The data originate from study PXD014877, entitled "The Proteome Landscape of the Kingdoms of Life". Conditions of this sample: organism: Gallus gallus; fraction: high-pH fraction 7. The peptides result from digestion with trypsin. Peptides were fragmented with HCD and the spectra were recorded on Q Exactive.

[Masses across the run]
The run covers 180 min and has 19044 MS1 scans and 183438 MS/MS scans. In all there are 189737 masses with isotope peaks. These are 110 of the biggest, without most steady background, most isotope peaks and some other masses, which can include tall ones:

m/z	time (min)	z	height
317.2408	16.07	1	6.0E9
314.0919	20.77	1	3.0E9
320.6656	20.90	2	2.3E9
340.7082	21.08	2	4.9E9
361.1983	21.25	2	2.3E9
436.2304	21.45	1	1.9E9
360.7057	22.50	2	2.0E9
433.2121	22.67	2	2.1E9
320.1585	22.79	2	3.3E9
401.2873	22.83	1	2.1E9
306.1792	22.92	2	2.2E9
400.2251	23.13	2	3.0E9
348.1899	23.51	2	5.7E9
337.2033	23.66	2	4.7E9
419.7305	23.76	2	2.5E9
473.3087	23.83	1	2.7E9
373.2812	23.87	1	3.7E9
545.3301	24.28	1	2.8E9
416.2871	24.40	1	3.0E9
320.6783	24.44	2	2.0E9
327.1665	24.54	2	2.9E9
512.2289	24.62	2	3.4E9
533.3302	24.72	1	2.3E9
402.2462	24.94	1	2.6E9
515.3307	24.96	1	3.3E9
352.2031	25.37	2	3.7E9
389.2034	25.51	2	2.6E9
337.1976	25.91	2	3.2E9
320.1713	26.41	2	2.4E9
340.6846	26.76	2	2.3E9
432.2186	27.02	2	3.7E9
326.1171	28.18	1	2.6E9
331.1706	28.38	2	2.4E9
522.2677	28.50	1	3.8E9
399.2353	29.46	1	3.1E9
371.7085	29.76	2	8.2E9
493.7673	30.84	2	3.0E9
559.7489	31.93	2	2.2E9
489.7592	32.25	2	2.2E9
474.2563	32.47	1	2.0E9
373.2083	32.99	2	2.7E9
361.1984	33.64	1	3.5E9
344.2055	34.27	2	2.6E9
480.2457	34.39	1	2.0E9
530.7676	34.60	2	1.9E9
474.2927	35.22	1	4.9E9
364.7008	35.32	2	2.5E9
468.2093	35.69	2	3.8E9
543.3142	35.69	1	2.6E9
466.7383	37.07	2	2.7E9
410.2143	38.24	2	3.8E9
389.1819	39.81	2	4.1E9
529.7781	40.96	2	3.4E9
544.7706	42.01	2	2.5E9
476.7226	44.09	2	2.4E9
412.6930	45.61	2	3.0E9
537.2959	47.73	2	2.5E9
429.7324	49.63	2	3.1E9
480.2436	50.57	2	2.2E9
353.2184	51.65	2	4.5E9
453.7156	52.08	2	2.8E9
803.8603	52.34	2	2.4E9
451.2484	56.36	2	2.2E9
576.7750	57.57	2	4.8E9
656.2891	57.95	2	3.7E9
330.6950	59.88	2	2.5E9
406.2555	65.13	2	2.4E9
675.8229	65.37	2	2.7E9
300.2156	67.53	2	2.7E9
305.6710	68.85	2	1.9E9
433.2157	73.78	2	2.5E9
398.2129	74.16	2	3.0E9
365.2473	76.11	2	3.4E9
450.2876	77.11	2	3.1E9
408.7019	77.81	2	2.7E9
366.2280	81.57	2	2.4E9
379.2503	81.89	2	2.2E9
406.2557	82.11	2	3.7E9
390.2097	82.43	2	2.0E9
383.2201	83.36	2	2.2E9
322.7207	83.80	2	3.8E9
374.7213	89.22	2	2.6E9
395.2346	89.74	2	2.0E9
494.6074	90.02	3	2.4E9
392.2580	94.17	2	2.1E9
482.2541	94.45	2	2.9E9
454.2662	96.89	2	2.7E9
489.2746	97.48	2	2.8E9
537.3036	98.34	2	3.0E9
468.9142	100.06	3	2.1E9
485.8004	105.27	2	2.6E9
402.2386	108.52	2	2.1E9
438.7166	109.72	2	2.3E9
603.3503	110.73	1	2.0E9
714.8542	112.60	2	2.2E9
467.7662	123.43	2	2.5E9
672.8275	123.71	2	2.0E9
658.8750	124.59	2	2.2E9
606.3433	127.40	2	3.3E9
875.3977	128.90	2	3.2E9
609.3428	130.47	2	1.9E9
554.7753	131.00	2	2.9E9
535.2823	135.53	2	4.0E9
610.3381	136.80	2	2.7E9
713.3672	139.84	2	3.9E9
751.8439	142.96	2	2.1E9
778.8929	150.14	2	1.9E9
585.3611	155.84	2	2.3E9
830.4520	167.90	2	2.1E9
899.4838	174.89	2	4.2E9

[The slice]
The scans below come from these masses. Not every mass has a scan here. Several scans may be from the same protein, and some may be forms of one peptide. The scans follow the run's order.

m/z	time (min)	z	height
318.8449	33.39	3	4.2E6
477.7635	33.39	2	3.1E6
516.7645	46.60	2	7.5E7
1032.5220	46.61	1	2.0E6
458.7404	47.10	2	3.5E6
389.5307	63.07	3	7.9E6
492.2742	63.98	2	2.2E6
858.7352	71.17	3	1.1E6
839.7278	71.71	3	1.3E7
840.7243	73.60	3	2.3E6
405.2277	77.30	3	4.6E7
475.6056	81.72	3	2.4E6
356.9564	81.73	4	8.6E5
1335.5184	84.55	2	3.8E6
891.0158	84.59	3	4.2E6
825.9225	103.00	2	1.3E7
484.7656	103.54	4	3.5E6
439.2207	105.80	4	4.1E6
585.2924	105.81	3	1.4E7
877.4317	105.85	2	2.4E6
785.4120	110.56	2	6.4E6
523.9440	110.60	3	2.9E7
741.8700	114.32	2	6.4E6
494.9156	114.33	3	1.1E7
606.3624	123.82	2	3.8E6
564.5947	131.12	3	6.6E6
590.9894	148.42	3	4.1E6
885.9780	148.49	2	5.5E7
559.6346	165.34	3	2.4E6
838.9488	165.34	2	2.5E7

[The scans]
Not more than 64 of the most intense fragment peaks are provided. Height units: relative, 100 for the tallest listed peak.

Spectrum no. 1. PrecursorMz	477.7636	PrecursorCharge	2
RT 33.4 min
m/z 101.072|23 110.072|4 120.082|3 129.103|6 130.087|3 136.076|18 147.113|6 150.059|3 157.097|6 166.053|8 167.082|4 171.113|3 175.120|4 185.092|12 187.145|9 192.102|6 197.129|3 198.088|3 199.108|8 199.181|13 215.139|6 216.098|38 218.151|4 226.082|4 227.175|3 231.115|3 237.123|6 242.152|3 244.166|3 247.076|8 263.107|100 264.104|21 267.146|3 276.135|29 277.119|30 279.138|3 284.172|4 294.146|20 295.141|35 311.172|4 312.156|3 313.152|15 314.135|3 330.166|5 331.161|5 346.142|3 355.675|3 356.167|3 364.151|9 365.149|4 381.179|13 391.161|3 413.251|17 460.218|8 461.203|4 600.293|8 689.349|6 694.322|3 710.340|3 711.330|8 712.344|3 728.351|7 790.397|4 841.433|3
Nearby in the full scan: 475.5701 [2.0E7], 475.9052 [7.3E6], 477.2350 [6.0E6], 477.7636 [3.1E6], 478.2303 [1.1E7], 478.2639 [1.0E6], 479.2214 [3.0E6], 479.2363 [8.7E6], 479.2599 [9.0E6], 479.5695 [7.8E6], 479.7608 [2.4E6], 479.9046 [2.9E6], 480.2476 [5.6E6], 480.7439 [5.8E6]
Peak annotations: 101.072 [immonium Q] | 199.181 [a2] | 711.330 [y6-NH3] | 600.293 [y5] | 728.351 [y6] | 147.113 [y1] | 129.103 [y1-H2O] | 790.397 [b7-H2O] | 110.072 [immonium H] | 284.172 [y2] | 841.433 [y7] | 227.175 [b2] | 356.167 [y6-NH3++] | 130.087 [y1-NH3] | 267.146 [y2-NH3]
Best candidate: ILQAMNHK
Est. probability: 90%
Protein: DnaJ heat shock protein family (Hsp40) member C13 (DNAJC13, A0A8V0ZEQ5)

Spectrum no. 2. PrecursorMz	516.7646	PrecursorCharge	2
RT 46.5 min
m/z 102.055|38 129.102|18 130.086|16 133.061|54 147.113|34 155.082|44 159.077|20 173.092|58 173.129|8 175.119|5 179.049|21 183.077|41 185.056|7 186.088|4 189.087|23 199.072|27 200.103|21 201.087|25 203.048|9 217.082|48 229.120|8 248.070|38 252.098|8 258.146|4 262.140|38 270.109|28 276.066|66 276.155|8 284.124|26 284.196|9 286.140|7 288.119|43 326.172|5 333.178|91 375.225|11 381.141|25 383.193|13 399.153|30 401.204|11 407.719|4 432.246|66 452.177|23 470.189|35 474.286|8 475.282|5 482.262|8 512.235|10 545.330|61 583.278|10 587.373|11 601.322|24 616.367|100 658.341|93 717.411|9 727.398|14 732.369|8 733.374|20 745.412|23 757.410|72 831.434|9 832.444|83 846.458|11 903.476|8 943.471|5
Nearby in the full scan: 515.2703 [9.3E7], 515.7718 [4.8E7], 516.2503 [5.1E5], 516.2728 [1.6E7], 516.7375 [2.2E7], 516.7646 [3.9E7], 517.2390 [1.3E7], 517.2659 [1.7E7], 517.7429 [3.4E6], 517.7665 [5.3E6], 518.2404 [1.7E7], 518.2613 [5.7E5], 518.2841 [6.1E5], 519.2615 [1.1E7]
Peak annotations: 616.367 [y6] | 333.178 [y3] | 832.444 [y8] | 432.246 [y4] | 545.330 [y5] | 173.092 [a2] | 217.082 [internal SE] | 288.119 [b3] | 183.077 [b2-H2O] | 102.055 [a1] | 262.140 [y2] | 470.189 [b5-H2O] | 147.113 [y1] | 399.153 [b4-H2O] | 270.109 [b3-H2O] | 199.072 [internal SE-H2O] | 201.087 [b2] | 745.412 [y7] | 189.087 [internal SE-CO] | 159.077 [internal AS] | 129.102 [y1-H2O] | 130.086 [y1-NH3] | 727.398 [y7-H2O] | 401.204 [internal SEAL] | 583.278 [b6-H2O] | 284.196 [internal ALV] | 903.476 [y9] | 286.140 [internal VAD] | 407.719 [y8-H2O++]
Best candidate: EASEALVADK
Est. probability: 99%
Protein: Integral membrane protein 2 (ITM2A, F1P4X6)

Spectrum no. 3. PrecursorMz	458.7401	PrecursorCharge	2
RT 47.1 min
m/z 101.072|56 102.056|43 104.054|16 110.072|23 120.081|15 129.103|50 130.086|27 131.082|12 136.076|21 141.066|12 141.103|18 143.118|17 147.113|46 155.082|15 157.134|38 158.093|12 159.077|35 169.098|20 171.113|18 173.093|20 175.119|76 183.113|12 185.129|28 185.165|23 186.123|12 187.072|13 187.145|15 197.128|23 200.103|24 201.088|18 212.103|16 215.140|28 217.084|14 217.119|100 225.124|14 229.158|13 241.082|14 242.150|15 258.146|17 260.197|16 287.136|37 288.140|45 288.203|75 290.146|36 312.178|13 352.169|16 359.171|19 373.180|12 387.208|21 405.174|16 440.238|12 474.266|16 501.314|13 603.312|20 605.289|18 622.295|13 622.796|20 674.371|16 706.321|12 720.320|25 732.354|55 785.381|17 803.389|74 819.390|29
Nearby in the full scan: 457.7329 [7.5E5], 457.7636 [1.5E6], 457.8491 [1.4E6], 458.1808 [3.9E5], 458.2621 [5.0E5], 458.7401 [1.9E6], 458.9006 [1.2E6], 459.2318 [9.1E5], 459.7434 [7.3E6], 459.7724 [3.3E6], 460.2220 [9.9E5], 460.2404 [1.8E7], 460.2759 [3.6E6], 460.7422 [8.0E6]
Peak annotations: 175.119 [y1] | 288.203 [y2] | 803.389 [y7] | 732.354 [y6] | 102.056 [immonium E] | 157.134 [a2] | 185.129 [b2] | 603.312 [y5] | 785.381 [y7-H2O] | 474.266 [y4] | 158.093 [y1-NH3]
Best candidate: IAEEADIR
Est. probability: 95%
Competing matches: LAEEVAER (5%)
The fragments do not clearly separate these candidates.
Protein: Integral membrane protein 2 (ITM2A, F1P4X6)

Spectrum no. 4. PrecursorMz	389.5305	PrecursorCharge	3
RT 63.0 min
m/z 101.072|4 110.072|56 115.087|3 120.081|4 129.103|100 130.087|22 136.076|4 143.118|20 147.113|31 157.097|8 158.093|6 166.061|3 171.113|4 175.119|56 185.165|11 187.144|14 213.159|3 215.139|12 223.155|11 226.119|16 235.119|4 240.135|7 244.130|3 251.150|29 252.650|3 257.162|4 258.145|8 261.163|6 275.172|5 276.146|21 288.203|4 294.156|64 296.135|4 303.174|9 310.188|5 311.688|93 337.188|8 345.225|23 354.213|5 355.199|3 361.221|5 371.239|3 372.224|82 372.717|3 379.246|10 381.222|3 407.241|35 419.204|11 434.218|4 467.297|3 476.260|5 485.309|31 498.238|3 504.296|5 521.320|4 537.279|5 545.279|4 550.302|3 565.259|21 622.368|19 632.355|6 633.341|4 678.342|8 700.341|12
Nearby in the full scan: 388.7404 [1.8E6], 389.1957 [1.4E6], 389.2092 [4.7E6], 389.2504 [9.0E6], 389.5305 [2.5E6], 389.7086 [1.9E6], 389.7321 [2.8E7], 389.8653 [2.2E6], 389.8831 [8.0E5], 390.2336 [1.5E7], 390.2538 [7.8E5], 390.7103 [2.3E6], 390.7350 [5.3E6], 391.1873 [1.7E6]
Peak annotations: 175.119 [y1] | 110.072 [immonium H] | 143.118 [a2] | 700.341 [y5] | 419.204 [y6++] | 258.145 [b3] | 240.135 [b3-H2O] | 158.093 [y1-NH3] | 537.279 [y4] | 101.072 [immonium Q] | 120.081 [immonium F] | 171.113 [b2] | 136.076 [immonium Y] | 498.238 [y8++]
Best candidate: GLSAHYQFSR with an M+1 precursor
Est. probability: 85%
Protein: AP-3 complex subunit beta (AP3B1, A0A8V0YIV3)

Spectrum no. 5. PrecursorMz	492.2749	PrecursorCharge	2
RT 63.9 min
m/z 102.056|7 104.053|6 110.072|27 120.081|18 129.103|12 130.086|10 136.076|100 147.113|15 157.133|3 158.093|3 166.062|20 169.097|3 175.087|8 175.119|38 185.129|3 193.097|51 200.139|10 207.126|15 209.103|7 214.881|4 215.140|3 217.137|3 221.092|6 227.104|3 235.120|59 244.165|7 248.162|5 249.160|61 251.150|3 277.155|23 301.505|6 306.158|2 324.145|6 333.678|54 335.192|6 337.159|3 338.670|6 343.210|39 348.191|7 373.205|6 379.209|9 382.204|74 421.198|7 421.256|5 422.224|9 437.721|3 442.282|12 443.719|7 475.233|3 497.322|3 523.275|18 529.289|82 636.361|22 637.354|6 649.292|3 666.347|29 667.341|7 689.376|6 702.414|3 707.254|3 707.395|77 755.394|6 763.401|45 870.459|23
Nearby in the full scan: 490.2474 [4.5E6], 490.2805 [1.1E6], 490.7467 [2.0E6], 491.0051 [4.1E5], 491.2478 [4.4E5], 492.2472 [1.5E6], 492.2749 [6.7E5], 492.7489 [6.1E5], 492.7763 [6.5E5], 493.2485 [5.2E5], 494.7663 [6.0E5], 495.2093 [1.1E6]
Peak annotations: 136.076 [immonium Y] | 707.395 [y7] | 249.160 [a2] | 870.459 [y8] | 277.155 [b2] | 636.361 [y6] | 523.275 [y5] | 147.113 [y1] | 129.103 [y1-H2O] | 130.086 [y1-NH3] | 422.224 [y4] | 348.191 [b3] | 335.192 [y3] | 689.376 [y7-H2O] | 248.162 [y2]
Best candidate: LYALTSSTK
Est. probability: 99%
Protein: DnaJ heat shock protein family (Hsp40) member C13 (DNAJC13, A0A8V0ZEQ5)

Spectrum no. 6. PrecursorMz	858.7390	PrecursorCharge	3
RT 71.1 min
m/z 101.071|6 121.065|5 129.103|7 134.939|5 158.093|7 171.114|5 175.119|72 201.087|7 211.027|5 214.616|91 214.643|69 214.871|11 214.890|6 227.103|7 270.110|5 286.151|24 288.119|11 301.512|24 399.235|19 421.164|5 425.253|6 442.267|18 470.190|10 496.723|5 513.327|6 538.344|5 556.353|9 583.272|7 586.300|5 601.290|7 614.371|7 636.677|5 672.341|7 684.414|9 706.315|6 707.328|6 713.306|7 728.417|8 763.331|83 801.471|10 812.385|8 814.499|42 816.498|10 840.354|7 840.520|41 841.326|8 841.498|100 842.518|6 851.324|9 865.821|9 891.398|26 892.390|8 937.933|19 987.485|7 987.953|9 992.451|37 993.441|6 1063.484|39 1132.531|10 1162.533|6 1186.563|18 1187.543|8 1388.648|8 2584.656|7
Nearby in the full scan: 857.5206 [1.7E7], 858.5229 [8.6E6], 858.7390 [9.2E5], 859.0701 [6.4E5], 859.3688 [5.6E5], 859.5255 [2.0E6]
Peak annotations: 763.331 [y8] | 175.119 [y1] | 1063.484 [y11] | 992.451 [y10] | 891.398 [y9] | 937.933 [y18++] | 1186.563 [b11] | 288.119 [b3] | 470.190 [b5-H2O] | 1187.543 [y23++] | 1388.648 [y14] | 601.290 [b6] | 583.272 [b6-H2O] | 201.087 [b2] | 158.093 [y1-NH3] | 1162.533 [y12] | 706.315 [y7] | 101.071 [immonium Q] | 496.723 [y10++] | 270.110 [b3-H2O]
Best candidate: EASEALVADK(cam)DPEVATQGGENSSGR
Est. probability: 70%
Protein: Integral membrane protein 2 (ITM2A, F1P4X6), if the peptide is right

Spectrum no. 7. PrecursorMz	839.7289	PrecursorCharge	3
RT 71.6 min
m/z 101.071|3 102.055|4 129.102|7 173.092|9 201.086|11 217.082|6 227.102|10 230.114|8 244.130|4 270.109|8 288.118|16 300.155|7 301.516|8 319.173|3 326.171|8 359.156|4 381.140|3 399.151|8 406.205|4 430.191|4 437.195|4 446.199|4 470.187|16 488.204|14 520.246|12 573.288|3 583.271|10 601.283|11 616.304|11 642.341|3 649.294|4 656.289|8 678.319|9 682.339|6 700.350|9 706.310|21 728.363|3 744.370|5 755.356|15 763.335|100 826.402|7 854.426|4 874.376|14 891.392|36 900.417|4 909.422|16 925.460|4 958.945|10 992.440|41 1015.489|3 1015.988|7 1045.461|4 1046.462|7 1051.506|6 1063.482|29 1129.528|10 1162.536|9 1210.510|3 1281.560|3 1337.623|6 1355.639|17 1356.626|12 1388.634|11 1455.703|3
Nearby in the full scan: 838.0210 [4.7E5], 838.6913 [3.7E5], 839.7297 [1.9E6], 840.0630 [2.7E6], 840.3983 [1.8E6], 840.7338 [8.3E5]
Peak annotations: 763.335 [y8] | 992.440 [y10] | 891.392 [y9] | 1063.482 [y11] | 706.310 [y7] | 1355.639 [b13] | 470.187 [b5-H2O] | 288.118 [b3] | 909.422 [y18++] | 874.376 [y9-NH3] | 488.204 [b5] | 520.246 [y5] | 1388.634 [y14] | 201.086 [b2] | 601.283 [b6] | 583.271 [b6-H2O] | 1129.528 [b11] | 227.102 [internal PE] | 958.945 [y19++] | 678.319 [b13++] | 1162.536 [y12] | 700.350 [b7] | 173.092 [a2] | 399.151 [b4-H2O] | 326.171 [internal PEV] | 230.114 [internal TQ] | 270.109 [b3-H2O] | 300.155 [internal EVA] | 1015.988 [y20++ M+1] | 1046.462 [y11-NH3] | 1337.623 [b13-H2O] | 217.082 [internal SE] | 682.339 [b7-H2O] | 406.205 [y4] | 900.417 [y18-H2O++] | 649.294 [y6] | 102.055 [a1] | 446.199 [y9++] | 1045.461 [y11-H2O] | 244.130 [internal DK] | 359.156 [internal DKD] | 437.195 [y9-H2O++] | 430.191 [internal ADKD] | 101.071 [immonium Q] | 1015.489 [y20++] | 319.173 [y3] | 573.288 [a6]
Best candidate: EASEALVADKDPEVATQGGENSSGR
Est. probability: 99%
Protein: Integral membrane protein 2 (ITM2A, F1P4X6)

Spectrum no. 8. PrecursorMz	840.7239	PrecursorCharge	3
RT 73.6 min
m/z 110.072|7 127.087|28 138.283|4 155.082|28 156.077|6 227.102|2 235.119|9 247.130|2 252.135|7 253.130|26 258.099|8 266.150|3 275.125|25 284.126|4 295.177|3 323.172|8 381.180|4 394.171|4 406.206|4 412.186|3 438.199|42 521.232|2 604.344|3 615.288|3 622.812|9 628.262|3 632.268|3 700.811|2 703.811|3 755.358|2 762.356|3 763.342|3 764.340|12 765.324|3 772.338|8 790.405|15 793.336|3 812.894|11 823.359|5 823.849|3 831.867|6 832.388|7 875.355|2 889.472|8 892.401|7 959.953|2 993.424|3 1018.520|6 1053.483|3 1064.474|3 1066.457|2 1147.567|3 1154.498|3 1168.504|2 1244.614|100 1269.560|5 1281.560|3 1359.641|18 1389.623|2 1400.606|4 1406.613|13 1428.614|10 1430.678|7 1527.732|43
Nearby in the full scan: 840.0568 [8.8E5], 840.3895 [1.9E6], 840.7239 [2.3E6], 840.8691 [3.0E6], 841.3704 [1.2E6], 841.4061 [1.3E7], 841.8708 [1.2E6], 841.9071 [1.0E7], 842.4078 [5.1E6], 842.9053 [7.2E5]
Peak annotations: 406.206 [y4] | 993.424 [y10] | 632.268 [y6-H2O] | 521.232 [y5] | 1389.623 [y14] | 875.355 [y9-NH3]
Best candidate: EASEALVADKDPEVATQGGEN(deam)SSGR with an M+2 precursor
Est. probability: 50%
Protein: Integral membrane protein 2 (ITM2A, F1P4X6), if the peptide is right

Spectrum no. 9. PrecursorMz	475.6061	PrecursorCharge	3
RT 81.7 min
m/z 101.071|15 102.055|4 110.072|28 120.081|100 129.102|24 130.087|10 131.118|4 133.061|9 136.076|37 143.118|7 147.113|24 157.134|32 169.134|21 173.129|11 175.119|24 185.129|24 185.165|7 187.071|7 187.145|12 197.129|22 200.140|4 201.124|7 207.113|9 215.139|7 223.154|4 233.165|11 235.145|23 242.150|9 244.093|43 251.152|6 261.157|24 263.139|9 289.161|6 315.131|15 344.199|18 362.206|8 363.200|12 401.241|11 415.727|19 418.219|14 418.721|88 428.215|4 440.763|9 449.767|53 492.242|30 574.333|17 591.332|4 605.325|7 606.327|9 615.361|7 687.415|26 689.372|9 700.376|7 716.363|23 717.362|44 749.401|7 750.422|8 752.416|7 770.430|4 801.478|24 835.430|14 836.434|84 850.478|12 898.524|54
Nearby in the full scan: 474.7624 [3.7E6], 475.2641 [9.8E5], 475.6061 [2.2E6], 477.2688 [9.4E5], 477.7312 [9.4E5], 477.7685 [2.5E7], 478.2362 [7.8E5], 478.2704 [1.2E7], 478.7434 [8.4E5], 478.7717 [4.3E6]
Peak annotations: 898.524 [y8] | 449.767 [y8++] | 157.134 [a2] | 110.072 [immonium H] | 129.102 [y1-H2O] | 185.129 [b2] | 147.113 [y1] | 801.478 [y7] | 344.199 [y6-NH3++] | 101.071 [immonium Q] | 315.131 [internal ADQ] | 401.241 [y7++] | 130.087 [y1-NH3] | 606.327 [b6-H2O] | 615.361 [internal PPLGHL] | 428.215 [b4] | 591.332 [y5]
Best candidate: LADQVPPLGHLHK
Est. probability: 99%
Protein: DnaJ heat shock protein family (Hsp40) member C13 (DNAJC13, A0A8V0ZEQ5)

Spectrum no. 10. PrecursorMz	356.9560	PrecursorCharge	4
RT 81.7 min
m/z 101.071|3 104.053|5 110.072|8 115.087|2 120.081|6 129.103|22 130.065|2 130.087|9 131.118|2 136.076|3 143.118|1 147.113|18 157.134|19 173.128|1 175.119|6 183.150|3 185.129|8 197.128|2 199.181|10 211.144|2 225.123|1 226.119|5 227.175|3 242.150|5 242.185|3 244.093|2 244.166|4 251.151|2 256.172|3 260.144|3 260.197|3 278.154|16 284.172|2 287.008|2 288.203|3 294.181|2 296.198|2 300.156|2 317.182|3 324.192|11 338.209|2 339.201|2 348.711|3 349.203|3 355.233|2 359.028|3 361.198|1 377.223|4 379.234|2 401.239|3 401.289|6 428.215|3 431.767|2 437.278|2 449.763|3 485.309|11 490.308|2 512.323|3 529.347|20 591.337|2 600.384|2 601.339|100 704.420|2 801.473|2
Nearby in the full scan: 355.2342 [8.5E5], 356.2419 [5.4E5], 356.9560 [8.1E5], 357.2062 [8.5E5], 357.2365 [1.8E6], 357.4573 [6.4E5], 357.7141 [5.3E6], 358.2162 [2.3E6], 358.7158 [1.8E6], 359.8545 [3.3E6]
The same neutral mass as scan 9, in a different charge state and at about the same time. Recurring here: scan 9's b2, b4, y1, y5, y7, y7++ and y8++.
Peak annotations: 129.103 [y1-H2O] | 157.134 [a2] | 147.113 [y1] | 130.087 [y1-NH3] | 185.129 [b2] | 110.072 [immonium H] | 449.763 [y8++] | 101.071 [immonium Q] | 401.239 [y7++] | 428.215 [b4] | 801.473 [y7] | 300.156 [b3] | 284.172 [y2] | 704.420 [y6] | 591.337 [y5] | 294.181 [internal VPP]
Best candidate: LADQVPPLGHLHK
Est. probability: 99%
Protein: DnaJ heat shock protein family (Hsp40) member C13 (DNAJC13, A0A8V0ZEQ5)

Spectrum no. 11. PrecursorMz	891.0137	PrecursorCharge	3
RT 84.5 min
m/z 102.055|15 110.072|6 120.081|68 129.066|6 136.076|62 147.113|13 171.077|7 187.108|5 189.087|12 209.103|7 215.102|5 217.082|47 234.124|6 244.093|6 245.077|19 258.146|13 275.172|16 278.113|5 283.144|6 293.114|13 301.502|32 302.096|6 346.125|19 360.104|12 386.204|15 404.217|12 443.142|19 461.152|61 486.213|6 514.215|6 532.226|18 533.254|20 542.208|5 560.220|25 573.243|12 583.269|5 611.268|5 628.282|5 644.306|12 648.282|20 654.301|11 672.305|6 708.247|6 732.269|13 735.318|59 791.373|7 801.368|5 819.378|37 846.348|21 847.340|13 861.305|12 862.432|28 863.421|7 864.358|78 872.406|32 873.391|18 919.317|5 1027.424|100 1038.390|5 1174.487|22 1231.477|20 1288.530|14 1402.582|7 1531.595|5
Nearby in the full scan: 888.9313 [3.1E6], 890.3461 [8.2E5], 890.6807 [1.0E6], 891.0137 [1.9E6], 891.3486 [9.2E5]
Peak annotations: 1027.424 [y8] | 864.358 [y7] | 120.081 [immonium F] | 136.076 [immonium Y] | 461.152 [b4] | 735.318 [y6] | 217.082 [b2] | 560.220 [b5] | 1174.487 [y9] | 846.348 [y7-H2O] | 648.282 [y5] | 533.254 [y4] | 245.077 [internal DE] | 346.125 [b3] | 443.142 [b4-H2O] | 532.226 [a5] | 275.172 [y2] | 102.055 [immonium E] | 386.204 [y3-H2O] | 1288.530 [y10] | 147.113 [y1] | 258.146 [y2-NH3] | 293.114 [internal EY] | 732.269 [b7] | 847.340 [y7-NH3] | 861.305 [b8] | 360.104 [internal DED] | 189.087 [a2] | 404.217 [y3] | 1402.582 [y11] | 244.093 [internal NE] | 302.096 [internal GDE] | 514.215 [y8++] | 542.208 [b5-H2O] | 215.102 [internal DV] | 187.108 [internal DV-CO] | 278.113 [internal YN]
Best candidate: TDEDVGDEYNENNFYESDEEQK with an M+2 precursor
Est. probability: 85%
Competing matches: TDEDVGDEYN(deam)ENNFYESDEEQK with an M+1 precursor (15%)
Deamidation and a 13C precursor both add about 1 Da.
Protein: AP-3 complex subunit beta (AP3B1, A0A8V0YIV3)

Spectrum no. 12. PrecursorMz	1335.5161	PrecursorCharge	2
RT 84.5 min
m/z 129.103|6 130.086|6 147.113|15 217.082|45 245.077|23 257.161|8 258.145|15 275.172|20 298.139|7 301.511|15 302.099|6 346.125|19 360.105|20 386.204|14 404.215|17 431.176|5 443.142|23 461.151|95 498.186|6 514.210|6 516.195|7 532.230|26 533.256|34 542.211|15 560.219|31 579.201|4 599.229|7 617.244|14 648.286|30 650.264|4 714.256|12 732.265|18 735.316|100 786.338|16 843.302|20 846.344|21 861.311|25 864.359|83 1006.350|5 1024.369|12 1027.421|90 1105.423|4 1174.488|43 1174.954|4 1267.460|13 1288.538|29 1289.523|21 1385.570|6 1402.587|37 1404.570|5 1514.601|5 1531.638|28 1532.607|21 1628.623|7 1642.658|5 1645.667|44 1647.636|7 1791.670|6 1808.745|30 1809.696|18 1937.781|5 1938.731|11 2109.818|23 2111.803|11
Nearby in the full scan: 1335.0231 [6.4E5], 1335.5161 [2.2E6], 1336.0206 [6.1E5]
Peak annotations: 735.316 [y6] | 461.151 [b4] | 1027.421 [y8] | 864.359 [y7] | 217.082 [b2] | 1645.667 [y13] | 1174.488 [y9] | 1402.587 [y11] | 533.256 [y4] | 560.219 [b5] | 1808.745 [y14] | 648.286 [y5] | 1288.538 [y10] | 1531.638 [y12] | 861.311 [b8] | 245.077 [internal DE] | 443.142 [b4-H2O] | 2109.818 [y17] | 846.344 [y7-H2O] | 843.302 [b8-H2O] | 275.172 [y2] | 360.105 [internal DED] | 346.125 [b3] | 732.265 [b7] | 404.215 [y3] | 147.113 [y1] | 258.145 [y2-NH3] | 542.211 [b5-H2O] | 386.204 [y3-H2O] | 617.244 [b6] | 1267.460 [b11] | 714.256 [b7-H2O] | 1024.369 [b9] | 257.161 [y2-H2O] | 1628.623 [y13-NH3] | 599.229 [b6-H2O] | 129.103 [y1-H2O] | 302.099 [internal GDE] | 130.086 [y1-NH3] | 1385.570 [y11-NH3] | 1514.601 [y12-NH3] | 1006.350 [b9-H2O] | 1937.781 [y15]
Best candidate: TDEDVGDEYNENNFYESDEEQK with an M+1 precursor
Est. probability: 99%
Protein: AP-3 complex subunit beta (AP3B1, A0A8V0YIV3)

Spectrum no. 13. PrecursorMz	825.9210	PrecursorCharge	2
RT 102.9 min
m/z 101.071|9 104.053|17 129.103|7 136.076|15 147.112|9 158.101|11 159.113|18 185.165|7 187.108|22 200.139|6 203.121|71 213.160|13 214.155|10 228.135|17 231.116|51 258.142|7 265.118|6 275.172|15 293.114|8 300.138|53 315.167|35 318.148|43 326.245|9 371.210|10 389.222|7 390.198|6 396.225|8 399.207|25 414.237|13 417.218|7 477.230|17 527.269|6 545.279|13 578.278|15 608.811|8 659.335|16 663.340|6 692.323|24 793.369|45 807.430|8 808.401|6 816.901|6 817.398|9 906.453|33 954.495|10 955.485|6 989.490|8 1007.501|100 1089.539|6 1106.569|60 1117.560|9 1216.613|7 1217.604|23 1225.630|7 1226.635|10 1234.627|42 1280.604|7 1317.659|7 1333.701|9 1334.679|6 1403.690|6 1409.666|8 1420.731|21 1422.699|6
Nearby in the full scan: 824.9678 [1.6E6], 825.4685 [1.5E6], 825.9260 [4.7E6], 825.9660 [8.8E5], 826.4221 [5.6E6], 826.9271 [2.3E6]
Peak annotations: 1007.501 [y9] | 203.121 [a2] | 1106.569 [y10] | 300.138 [b3-H2O] | 231.116 [b2] | 793.369 [y7] | 318.148 [b3] | 1234.627 [y11] | 315.167 [internal SVQ] | 906.453 [y8] | 399.207 [b4-H2O] | 692.323 [y6] | 1217.604 [y11-NH3] | 187.108 [internal VS] | 1420.731 [y13] | 159.113 [internal VS-CO] | 228.135 [internal VQ] | 477.230 [y4] | 104.053 [immonium M] | 578.278 [y5] | 275.172 [y2] | 414.237 [internal VSVQ] | 545.279 [b5] | 1333.701 [y12] | 147.112 [y1] | 101.071 [immonium Q] | 608.811 [y11-H2O++] | 989.490 [y9-H2O] | 1216.613 [y11-H2O] | 258.142 [y2-NH3] | 129.103 [y1-H2O] | 417.218 [b4] | 389.222 [a4] | 527.269 [b5-H2O] | 200.139 [internal VQ-CO] | 1403.690 [y13-NH3] | 1089.539 [y10-NH3] | 390.198 [y3]
Best candidate: MVSVQVTLTNTSDQK
Est. probability: 99%
Protein: AP-3 complex subunit beta (AP3B1, A0A8V0YIV3)

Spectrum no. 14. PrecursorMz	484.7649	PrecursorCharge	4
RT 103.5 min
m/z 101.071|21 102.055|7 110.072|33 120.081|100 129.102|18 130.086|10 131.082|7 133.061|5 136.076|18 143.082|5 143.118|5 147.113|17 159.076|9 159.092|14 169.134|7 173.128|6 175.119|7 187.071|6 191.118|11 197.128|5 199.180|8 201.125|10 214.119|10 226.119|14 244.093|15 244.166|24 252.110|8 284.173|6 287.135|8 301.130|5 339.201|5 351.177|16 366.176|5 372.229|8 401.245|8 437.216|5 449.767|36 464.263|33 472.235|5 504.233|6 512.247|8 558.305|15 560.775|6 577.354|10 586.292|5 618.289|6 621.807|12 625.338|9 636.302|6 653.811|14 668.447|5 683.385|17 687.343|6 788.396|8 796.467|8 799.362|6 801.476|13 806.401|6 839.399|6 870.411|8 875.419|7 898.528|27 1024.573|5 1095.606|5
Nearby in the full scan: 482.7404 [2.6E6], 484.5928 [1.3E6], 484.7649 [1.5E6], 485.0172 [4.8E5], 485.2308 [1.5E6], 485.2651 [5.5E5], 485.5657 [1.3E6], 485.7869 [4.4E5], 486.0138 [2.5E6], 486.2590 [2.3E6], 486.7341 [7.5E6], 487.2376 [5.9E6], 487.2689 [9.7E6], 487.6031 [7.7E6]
Against scan 9, the neutral mass is about 511.23 Da heavier. Shared peaks include scan 9's y1, y7, y7++, y8 and y8++.
Peak annotations: 449.767 [y8++] | 110.072 [immonium H] | 898.528 [y8] | 101.071 [immonium Q] | 129.102 [y1-H2O] | 147.113 [y1] | 801.476 [y7] | 130.086 [y1-NH3] | 159.076 [b2] | 625.338 [b6] | 401.245 [y7++] | 512.247 [b5] | 287.135 [b3] | 131.082 [a2] | 284.173 [y2] | 339.201 [internal PQL] | 366.176 [b4-H2O]
Best candidate: SAQPQLADQVPPLGHLHK
Est. probability: 90%
Protein: DnaJ heat shock protein family (Hsp40) member C13 (DNAJC13, A0A8V0ZEQ5)

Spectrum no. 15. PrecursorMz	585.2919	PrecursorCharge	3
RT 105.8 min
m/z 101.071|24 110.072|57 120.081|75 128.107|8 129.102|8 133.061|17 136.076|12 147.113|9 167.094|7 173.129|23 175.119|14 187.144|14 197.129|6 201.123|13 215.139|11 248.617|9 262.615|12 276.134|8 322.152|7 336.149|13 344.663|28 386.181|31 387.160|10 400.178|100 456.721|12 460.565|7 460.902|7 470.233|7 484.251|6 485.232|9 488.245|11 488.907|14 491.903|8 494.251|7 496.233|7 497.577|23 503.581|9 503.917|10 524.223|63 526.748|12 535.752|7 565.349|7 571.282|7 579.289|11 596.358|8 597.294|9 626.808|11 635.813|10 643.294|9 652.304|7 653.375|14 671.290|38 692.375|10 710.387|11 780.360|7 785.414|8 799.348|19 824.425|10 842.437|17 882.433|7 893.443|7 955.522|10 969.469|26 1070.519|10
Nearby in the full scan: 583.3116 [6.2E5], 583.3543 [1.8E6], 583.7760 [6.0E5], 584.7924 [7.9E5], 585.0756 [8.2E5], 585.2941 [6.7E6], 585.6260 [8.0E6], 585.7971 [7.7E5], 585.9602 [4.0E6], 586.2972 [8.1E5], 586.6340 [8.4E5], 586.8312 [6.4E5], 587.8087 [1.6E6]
Peak annotations: 400.178 [b6++] | 120.081 [immonium F] | 524.223 [b4] | 110.072 [immonium H] | 671.290 [b5] | 101.071 [immonium Q] | 173.129 [internal LS-CO] | 799.348 [b6] | 133.061 [y1] | 842.437 [y8] | 187.144 [internal TL-CO] | 201.123 [internal LS] | 336.149 [b5++] | 262.615 [b4++] | 456.721 [b7++] | 526.748 [b9-H2O++] | 626.808 [b11-H2O++] | 579.289 [precursor-H2O+++] | 215.139 [internal TL] | 635.813 [b11++] | 955.522 [y9] | 387.160 [b3] | 824.425 [y8-H2O] | 643.294 [a5] | 485.232 [b8++] | 785.414 [y7] | 276.134 [internal FQ] | 571.282 [y5] | 535.752 [b9++] | 484.251 [y4] | 197.129 [internal TL-H2O]
Best candidate: DRDHFQLGTLSHTLN
Est. probability: 99%
Protein: AP-3 complex subunit beta (AP3B1, A0A8V0YIV3)

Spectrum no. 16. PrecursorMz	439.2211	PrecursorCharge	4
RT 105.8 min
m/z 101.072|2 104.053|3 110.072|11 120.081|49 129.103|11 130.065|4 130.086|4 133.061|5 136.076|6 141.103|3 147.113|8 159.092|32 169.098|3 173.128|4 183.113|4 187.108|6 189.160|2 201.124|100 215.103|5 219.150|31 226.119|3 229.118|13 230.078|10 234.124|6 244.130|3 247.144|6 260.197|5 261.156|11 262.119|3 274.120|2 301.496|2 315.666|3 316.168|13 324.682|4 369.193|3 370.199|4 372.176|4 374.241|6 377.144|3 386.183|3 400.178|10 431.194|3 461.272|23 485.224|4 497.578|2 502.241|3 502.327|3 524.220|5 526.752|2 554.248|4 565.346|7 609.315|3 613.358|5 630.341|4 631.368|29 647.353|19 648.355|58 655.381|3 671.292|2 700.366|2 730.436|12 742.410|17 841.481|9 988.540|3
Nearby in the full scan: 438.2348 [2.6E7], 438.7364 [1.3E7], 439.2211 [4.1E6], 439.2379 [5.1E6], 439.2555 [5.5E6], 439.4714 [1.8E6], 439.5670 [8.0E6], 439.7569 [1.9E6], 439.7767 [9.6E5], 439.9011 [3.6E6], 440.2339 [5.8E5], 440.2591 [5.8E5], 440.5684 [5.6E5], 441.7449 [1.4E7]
The same neutral mass as scan 15, in a different charge state and at about the same time. Shared peaks include scan 15's b4, b5, b6++, b8++ and y1.
Peak annotations: 120.081 [immonium F] | 229.118 [y2-NH3] | 110.072 [immonium H] | 400.178 [b6++] | 524.220 [b4] | 133.061 [y1] | 485.224 [b8++] | 526.752 [b9-H2O++] | 671.292 [b5] | 101.072 [immonium Q]
Best candidate: DRDHFQLGTLSHTLN
Est. probability: 65%
Protein: AP-3 complex subunit beta (AP3B1, A0A8V0YIV3), if the peptide is right

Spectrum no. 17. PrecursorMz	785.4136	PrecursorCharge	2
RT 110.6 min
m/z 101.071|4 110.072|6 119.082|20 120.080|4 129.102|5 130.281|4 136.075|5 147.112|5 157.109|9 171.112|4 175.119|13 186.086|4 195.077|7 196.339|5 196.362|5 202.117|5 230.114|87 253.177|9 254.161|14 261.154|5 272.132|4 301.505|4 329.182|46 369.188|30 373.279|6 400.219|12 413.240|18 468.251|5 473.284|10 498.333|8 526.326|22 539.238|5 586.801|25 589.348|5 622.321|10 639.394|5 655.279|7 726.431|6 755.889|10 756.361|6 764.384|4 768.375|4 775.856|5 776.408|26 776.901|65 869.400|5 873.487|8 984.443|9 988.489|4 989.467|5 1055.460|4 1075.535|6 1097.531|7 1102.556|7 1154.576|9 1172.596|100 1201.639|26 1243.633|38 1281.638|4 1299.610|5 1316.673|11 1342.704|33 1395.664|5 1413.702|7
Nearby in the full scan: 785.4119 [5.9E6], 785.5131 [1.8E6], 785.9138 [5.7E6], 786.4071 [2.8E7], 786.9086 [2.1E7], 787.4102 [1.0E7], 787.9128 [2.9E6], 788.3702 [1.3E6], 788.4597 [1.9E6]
Peak annotations: 776.901 [precursor-NH3++] | 369.188 [b3] | 1201.639 [y11] | 776.408 [precursor-H2O++] | 254.161 [b2] | 175.119 [y1] | 1316.673 [y12] | 473.284 [y4] | 157.109 [y1-H2O] | 1413.702 [y13] | 1097.531 [b10] | 1102.556 [y10] | 989.467 [y9] | 468.251 [b4] | 272.132 [y2-NH3] | 1281.638 [b12]
Best candidate: RPDVIGVAC(cam)EALNR
Est. probability: 99%
Protein: DnaJ heat shock protein family (Hsp40) member C13 (DNAJC13, A0A8V0ZEQ5)

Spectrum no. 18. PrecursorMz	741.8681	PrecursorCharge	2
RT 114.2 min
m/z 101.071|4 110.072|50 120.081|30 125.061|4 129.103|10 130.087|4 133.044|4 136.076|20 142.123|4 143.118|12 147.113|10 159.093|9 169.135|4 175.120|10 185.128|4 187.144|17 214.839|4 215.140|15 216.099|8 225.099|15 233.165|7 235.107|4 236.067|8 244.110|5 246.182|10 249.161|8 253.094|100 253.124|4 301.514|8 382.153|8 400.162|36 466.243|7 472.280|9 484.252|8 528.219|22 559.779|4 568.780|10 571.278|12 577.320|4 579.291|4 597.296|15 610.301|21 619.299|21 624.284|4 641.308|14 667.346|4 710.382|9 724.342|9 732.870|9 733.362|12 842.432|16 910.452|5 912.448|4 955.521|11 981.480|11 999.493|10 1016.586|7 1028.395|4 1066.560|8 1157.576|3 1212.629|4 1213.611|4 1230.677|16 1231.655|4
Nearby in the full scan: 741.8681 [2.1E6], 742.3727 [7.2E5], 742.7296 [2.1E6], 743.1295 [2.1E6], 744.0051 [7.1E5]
Compared with scan 15, this peptide measures about 271.13 Da lighter. The peaks in common include scan 15's y4, y5, y8 and y9. Moved by the same mass: that scan's b4 to 253.094 (b2 here), b5 to 400.162 (b3 here), b6 to 528.219 (b4 here).
Peak annotations: 253.094 [b2] | 110.072 [immonium H] | 400.162 [b3] | 120.081 [immonium F] | 528.219 [b4] | 619.299 [b11++] | 610.301 [b11-H2O++] | 187.144 [internal TL-CO] | 842.432 [y8] | 225.099 [a2] | 215.140 [internal TL] | 641.308 [b5] | 733.362 [precursor-NH3++] | 571.278 [y5] | 955.521 [y9] | 981.480 [b9-H2O] | 999.493 [b9] | 568.780 [b10++] | 732.870 [precursor-H2O++] | 1066.560 [y10-NH3] | 484.252 [y4] | 382.153 [b3-H2O] | 466.243 [y4-H2O] | 1212.629 [y11-H2O] | 559.779 [b10-H2O++] | 912.448 [b8] | 101.071 [immonium Q] | 667.346 [y6-NH3] | 1213.611 [y11-NH3] | 624.284 [b5-NH3]
Best candidate: DHFQLGTLSHTLN
Est. probability: 99%
Protein: AP-3 complex subunit beta (AP3B1, A0A8V0YIV3)

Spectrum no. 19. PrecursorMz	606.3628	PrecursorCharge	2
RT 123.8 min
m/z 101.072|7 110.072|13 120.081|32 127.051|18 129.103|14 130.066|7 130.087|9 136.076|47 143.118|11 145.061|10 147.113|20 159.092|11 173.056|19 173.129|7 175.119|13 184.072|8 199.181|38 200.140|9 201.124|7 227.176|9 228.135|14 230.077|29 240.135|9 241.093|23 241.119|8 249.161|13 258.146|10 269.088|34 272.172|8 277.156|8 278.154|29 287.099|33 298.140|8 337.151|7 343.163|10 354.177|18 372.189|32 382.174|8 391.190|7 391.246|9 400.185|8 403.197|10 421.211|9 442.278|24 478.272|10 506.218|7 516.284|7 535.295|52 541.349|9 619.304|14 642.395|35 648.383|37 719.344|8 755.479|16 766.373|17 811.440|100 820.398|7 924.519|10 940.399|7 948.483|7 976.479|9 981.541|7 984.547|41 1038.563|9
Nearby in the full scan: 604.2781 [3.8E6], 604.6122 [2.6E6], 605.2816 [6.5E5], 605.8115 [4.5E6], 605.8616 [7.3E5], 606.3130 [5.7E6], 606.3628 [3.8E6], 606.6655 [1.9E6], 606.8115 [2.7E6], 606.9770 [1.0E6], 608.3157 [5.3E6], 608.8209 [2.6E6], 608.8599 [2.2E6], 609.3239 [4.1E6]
Peak annotations: 984.547 [y9] | 199.181 [a2] | 642.395 [y6] | 442.278 [y4] | 755.479 [y7] | 175.119 [y1] | 227.176 [b2] | 541.349 [y5]
Best candidate: LLDNITVPVAR with an M+1 precursor
Est. probability: 99%
Protein: AP-3 complex subunit beta (AP3B1, A0A8V0YIV3)

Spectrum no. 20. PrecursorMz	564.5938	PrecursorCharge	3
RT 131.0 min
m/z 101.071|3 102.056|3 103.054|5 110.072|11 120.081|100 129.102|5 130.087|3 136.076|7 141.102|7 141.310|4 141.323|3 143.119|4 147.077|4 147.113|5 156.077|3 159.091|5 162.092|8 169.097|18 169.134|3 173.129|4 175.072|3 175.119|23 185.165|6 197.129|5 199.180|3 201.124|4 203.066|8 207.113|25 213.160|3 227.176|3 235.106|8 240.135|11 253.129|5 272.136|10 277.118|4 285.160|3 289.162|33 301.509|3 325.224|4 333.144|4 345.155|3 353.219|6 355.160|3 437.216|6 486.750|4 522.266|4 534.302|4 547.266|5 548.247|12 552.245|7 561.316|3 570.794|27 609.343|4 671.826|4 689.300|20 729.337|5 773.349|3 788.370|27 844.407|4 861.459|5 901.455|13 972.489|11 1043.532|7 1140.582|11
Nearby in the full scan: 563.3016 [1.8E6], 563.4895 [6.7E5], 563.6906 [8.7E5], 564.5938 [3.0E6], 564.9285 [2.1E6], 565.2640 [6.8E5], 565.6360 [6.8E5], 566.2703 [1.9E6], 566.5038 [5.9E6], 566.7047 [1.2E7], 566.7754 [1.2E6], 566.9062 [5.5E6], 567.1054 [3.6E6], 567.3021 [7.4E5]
Peak annotations: 120.081 [immonium F] | 788.370 [y6] | 570.794 [y10++] | 207.113 [a2] | 175.119 [y1] | 689.300 [y5] | 169.097 [internal PA] | 901.455 [y7] | 972.489 [y8] | 110.072 [immonium H] | 240.135 [internal PAA] | 1140.582 [y10] | 272.136 [y2-H2O] | 235.106 [b2] | 203.066 [internal SD] | 141.102 [internal PA-CO] | 552.245 [y4] | 1043.532 [y9] | 437.216 [y3] | 353.219 [internal PAAI] | 185.165 [internal IV-CO] | 729.337 [y13++] | 522.266 [y9++] | 486.750 [y8++] | 671.826 [y12++] | 175.072 [internal SD-CO] | 345.155 [y5++] | 355.160 [internal DPAA] | 213.160 [internal IV]
Best candidate: FSDSDPAAIVHDFDR
Est. probability: 99%
Protein: Integral membrane protein 2 (ITM2A, F1P4X6)

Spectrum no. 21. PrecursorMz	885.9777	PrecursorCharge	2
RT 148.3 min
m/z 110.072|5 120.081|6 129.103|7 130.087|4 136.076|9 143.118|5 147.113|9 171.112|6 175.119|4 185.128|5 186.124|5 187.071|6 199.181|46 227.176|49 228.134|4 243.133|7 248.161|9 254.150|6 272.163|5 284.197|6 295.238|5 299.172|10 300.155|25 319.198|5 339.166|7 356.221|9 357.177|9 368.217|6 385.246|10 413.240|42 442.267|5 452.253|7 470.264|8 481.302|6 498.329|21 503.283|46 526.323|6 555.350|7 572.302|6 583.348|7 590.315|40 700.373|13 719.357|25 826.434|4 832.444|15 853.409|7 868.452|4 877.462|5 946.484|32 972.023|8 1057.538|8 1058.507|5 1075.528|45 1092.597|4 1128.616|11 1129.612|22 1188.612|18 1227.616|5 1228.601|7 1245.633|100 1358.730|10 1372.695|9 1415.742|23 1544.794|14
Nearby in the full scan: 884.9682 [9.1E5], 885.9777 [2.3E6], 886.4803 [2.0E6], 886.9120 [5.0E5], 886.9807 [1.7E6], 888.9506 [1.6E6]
Peak annotations: 1245.633 [y12] | 227.176 [b2] | 503.283 [y5] | 199.181 [a2] | 1075.528 [y10] | 413.240 [b4] | 590.315 [y6] | 946.484 [y9] | 719.357 [y7] | 300.155 [internal LEG] | 1415.742 [y14] | 498.329 [a5] | 1188.612 [y11] | 832.444 [y8] | 1544.794 [y15] | 385.246 [a4] | 1358.730 [y13] | 357.177 [internal LEN] | 356.221 [b3] | 248.161 [y2] | 147.113 [y1] | 470.264 [internal LENL] | 583.348 [b6] | 555.350 [a6] | 243.133 [internal LE] | 129.103 [y1-H2O] | 1228.601 [y12-NH3] | 339.166 [internal LEN-H2O] | 526.323 [b5] | 171.112 [internal GI] | 284.197 [internal IGL] | 187.071 [internal EG] | 572.302 [y6-H2O] | 877.462 [precursor-NH3++] | 1058.507 [y10-NH3] | 319.198 [y3] | 1227.616 [y12-H2O] | 143.118 [internal GI-CO] | 228.134 [internal NL] | 130.087 [y1-NH3]
Best candidate: LLEGIGLENLESPSATK
Est. probability: 99%
Protein: DnaJ heat shock protein family (Hsp40) member C13 (DNAJC13, A0A8V0ZEQ5)

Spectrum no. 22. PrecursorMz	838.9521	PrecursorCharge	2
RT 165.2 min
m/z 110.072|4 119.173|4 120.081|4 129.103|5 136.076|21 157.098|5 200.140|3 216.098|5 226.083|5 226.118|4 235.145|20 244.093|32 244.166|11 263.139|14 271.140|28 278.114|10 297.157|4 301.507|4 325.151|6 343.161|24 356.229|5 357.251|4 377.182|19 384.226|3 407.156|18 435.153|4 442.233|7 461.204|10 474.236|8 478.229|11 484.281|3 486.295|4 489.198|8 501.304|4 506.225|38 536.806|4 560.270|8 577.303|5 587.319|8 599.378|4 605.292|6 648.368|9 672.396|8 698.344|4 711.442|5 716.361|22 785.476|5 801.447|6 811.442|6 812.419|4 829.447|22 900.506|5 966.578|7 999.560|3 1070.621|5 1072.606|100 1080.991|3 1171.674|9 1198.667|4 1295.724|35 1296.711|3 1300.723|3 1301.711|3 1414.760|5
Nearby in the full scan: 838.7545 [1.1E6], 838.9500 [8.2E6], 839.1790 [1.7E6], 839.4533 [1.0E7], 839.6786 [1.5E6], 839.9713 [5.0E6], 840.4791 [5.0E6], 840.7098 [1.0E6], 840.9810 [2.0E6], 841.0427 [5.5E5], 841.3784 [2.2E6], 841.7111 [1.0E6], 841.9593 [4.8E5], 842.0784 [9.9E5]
Peak annotations: 1072.606 [y9] | 506.225 [b4] | 244.093 [internal NE] | 343.161 [internal NEV] | 716.361 [internal PTFQLE] | 136.076 [immonium Y] | 235.145 [a2] | 377.182 [b3] | 407.156 [internal YNE] | 263.139 [b2] | 244.166 [y2] | 478.229 [a4] | 278.114 [internal YN] | 1171.674 [y10] | 474.236 [internal PTFQ] | 489.198 [b4-NH3] | 587.319 [internal PTFQL] | 325.151 [internal NEV-H2O] | 605.292 [b5] | 577.303 [a5] | 226.083 [internal NE-H2O] | 216.098 [internal NE-CO] | 1414.760 [y12] | 129.103 [y1-H2O] | 486.295 [y4] | 357.251 [y3] | 120.081 [immonium F] | 536.806 [y9++] | 599.378 [y5] | 1300.723 [y11]
Best candidate: VYNEVPTFQLELPK
Est. probability: 99%
Protein: DnaJ heat shock protein family (Hsp40) member C13 (DNAJC13, A0A8V0ZEQ5)

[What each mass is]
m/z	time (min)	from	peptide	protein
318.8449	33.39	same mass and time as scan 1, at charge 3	ILQAMNHK	DNAJC13
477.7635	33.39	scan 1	ILQAMNHK	DNAJC13
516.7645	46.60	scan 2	EASEALVADK	ITM2A
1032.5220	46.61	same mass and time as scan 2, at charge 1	EASEALVADK	ITM2A
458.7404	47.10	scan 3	IAEEADIR	ITM2A
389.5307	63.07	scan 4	GLSAHYQFSR with an M+1 precursor	AP3B1
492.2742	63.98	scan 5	LYALTSSTK	DNAJC13
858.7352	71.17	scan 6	EASEALVADK(cam)DPEVATQGGENSSGR (uncertain)	ITM2A, if the peptide is right
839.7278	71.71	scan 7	EASEALVADKDPEVATQGGENSSGR	ITM2A
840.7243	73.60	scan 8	EASEALVADKDPEVATQGGEN(deam)SSGR with an M+2 precursor (uncertain)	ITM2A, if the peptide is right
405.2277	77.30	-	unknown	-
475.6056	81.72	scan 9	LADQVPPLGHLHK	DNAJC13
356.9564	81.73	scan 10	LADQVPPLGHLHK	DNAJC13
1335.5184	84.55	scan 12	TDEDVGDEYNENNFYESDEEQK with an M+1 precursor	AP3B1
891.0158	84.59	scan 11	TDEDVGDEYNENNFYESDEEQK with an M+2 precursor	AP3B1
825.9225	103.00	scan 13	MVSVQVTLTNTSDQK	AP3B1
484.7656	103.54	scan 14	SAQPQLADQVPPLGHLHK	DNAJC13
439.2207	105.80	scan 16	DRDHFQLGTLSHTLN (uncertain)	AP3B1, if the peptide is right
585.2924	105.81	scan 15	DRDHFQLGTLSHTLN	AP3B1
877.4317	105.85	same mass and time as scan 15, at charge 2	DRDHFQLGTLSHTLN	AP3B1
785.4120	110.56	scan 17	RPDVIGVAC(cam)EALNR	DNAJC13
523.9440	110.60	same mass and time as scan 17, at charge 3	RPDVIGVAC(cam)EALNR	DNAJC13
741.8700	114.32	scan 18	DHFQLGTLSHTLN	AP3B1
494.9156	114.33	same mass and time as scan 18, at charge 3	DHFQLGTLSHTLN	AP3B1
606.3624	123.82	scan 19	LLDNITVPVAR with an M+1 precursor	AP3B1
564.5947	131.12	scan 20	FSDSDPAAIVHDFDR	ITM2A
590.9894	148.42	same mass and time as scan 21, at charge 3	LLEGIGLENLESPSATK	DNAJC13
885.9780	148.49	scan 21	LLEGIGLENLESPSATK	DNAJC13
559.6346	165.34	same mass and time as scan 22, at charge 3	VYNEVPTFQLELPK	DNAJC13
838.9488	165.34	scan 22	VYNEVPTFQLELPK	DNAJC13

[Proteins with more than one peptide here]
- Scans 1, 5, 9, 10, 14, 17, 21 and 22: 7 peptides of DnaJ heat shock protein family (Hsp40) member C13 (DNAJC13, A0A8V0ZEQ5). These scans cover residues 1712-1725, 1854-1862, 2053-2078, 2119-2132 and 2157-2173 of its 2257 residues.
- Scans 2, 3, 7 and 20: 4 peptides of Integral membrane protein 2 (ITM2A, F1P4X6). These scans cover residues 19-43, 99-106 and 121-135 of its 251 residues. Scans 6 and 8 may belong here too.
- Scans 4, 11, 12, 13, 15, 18 and 19: 6 peptides of AP-3 complex subunit beta (AP3B1, A0A8V0YIV3). These scans cover residues 276-297, 502-512, 629-643, 900-909 and 918-932 of its 1113 residues. Scan 16 may belong here too.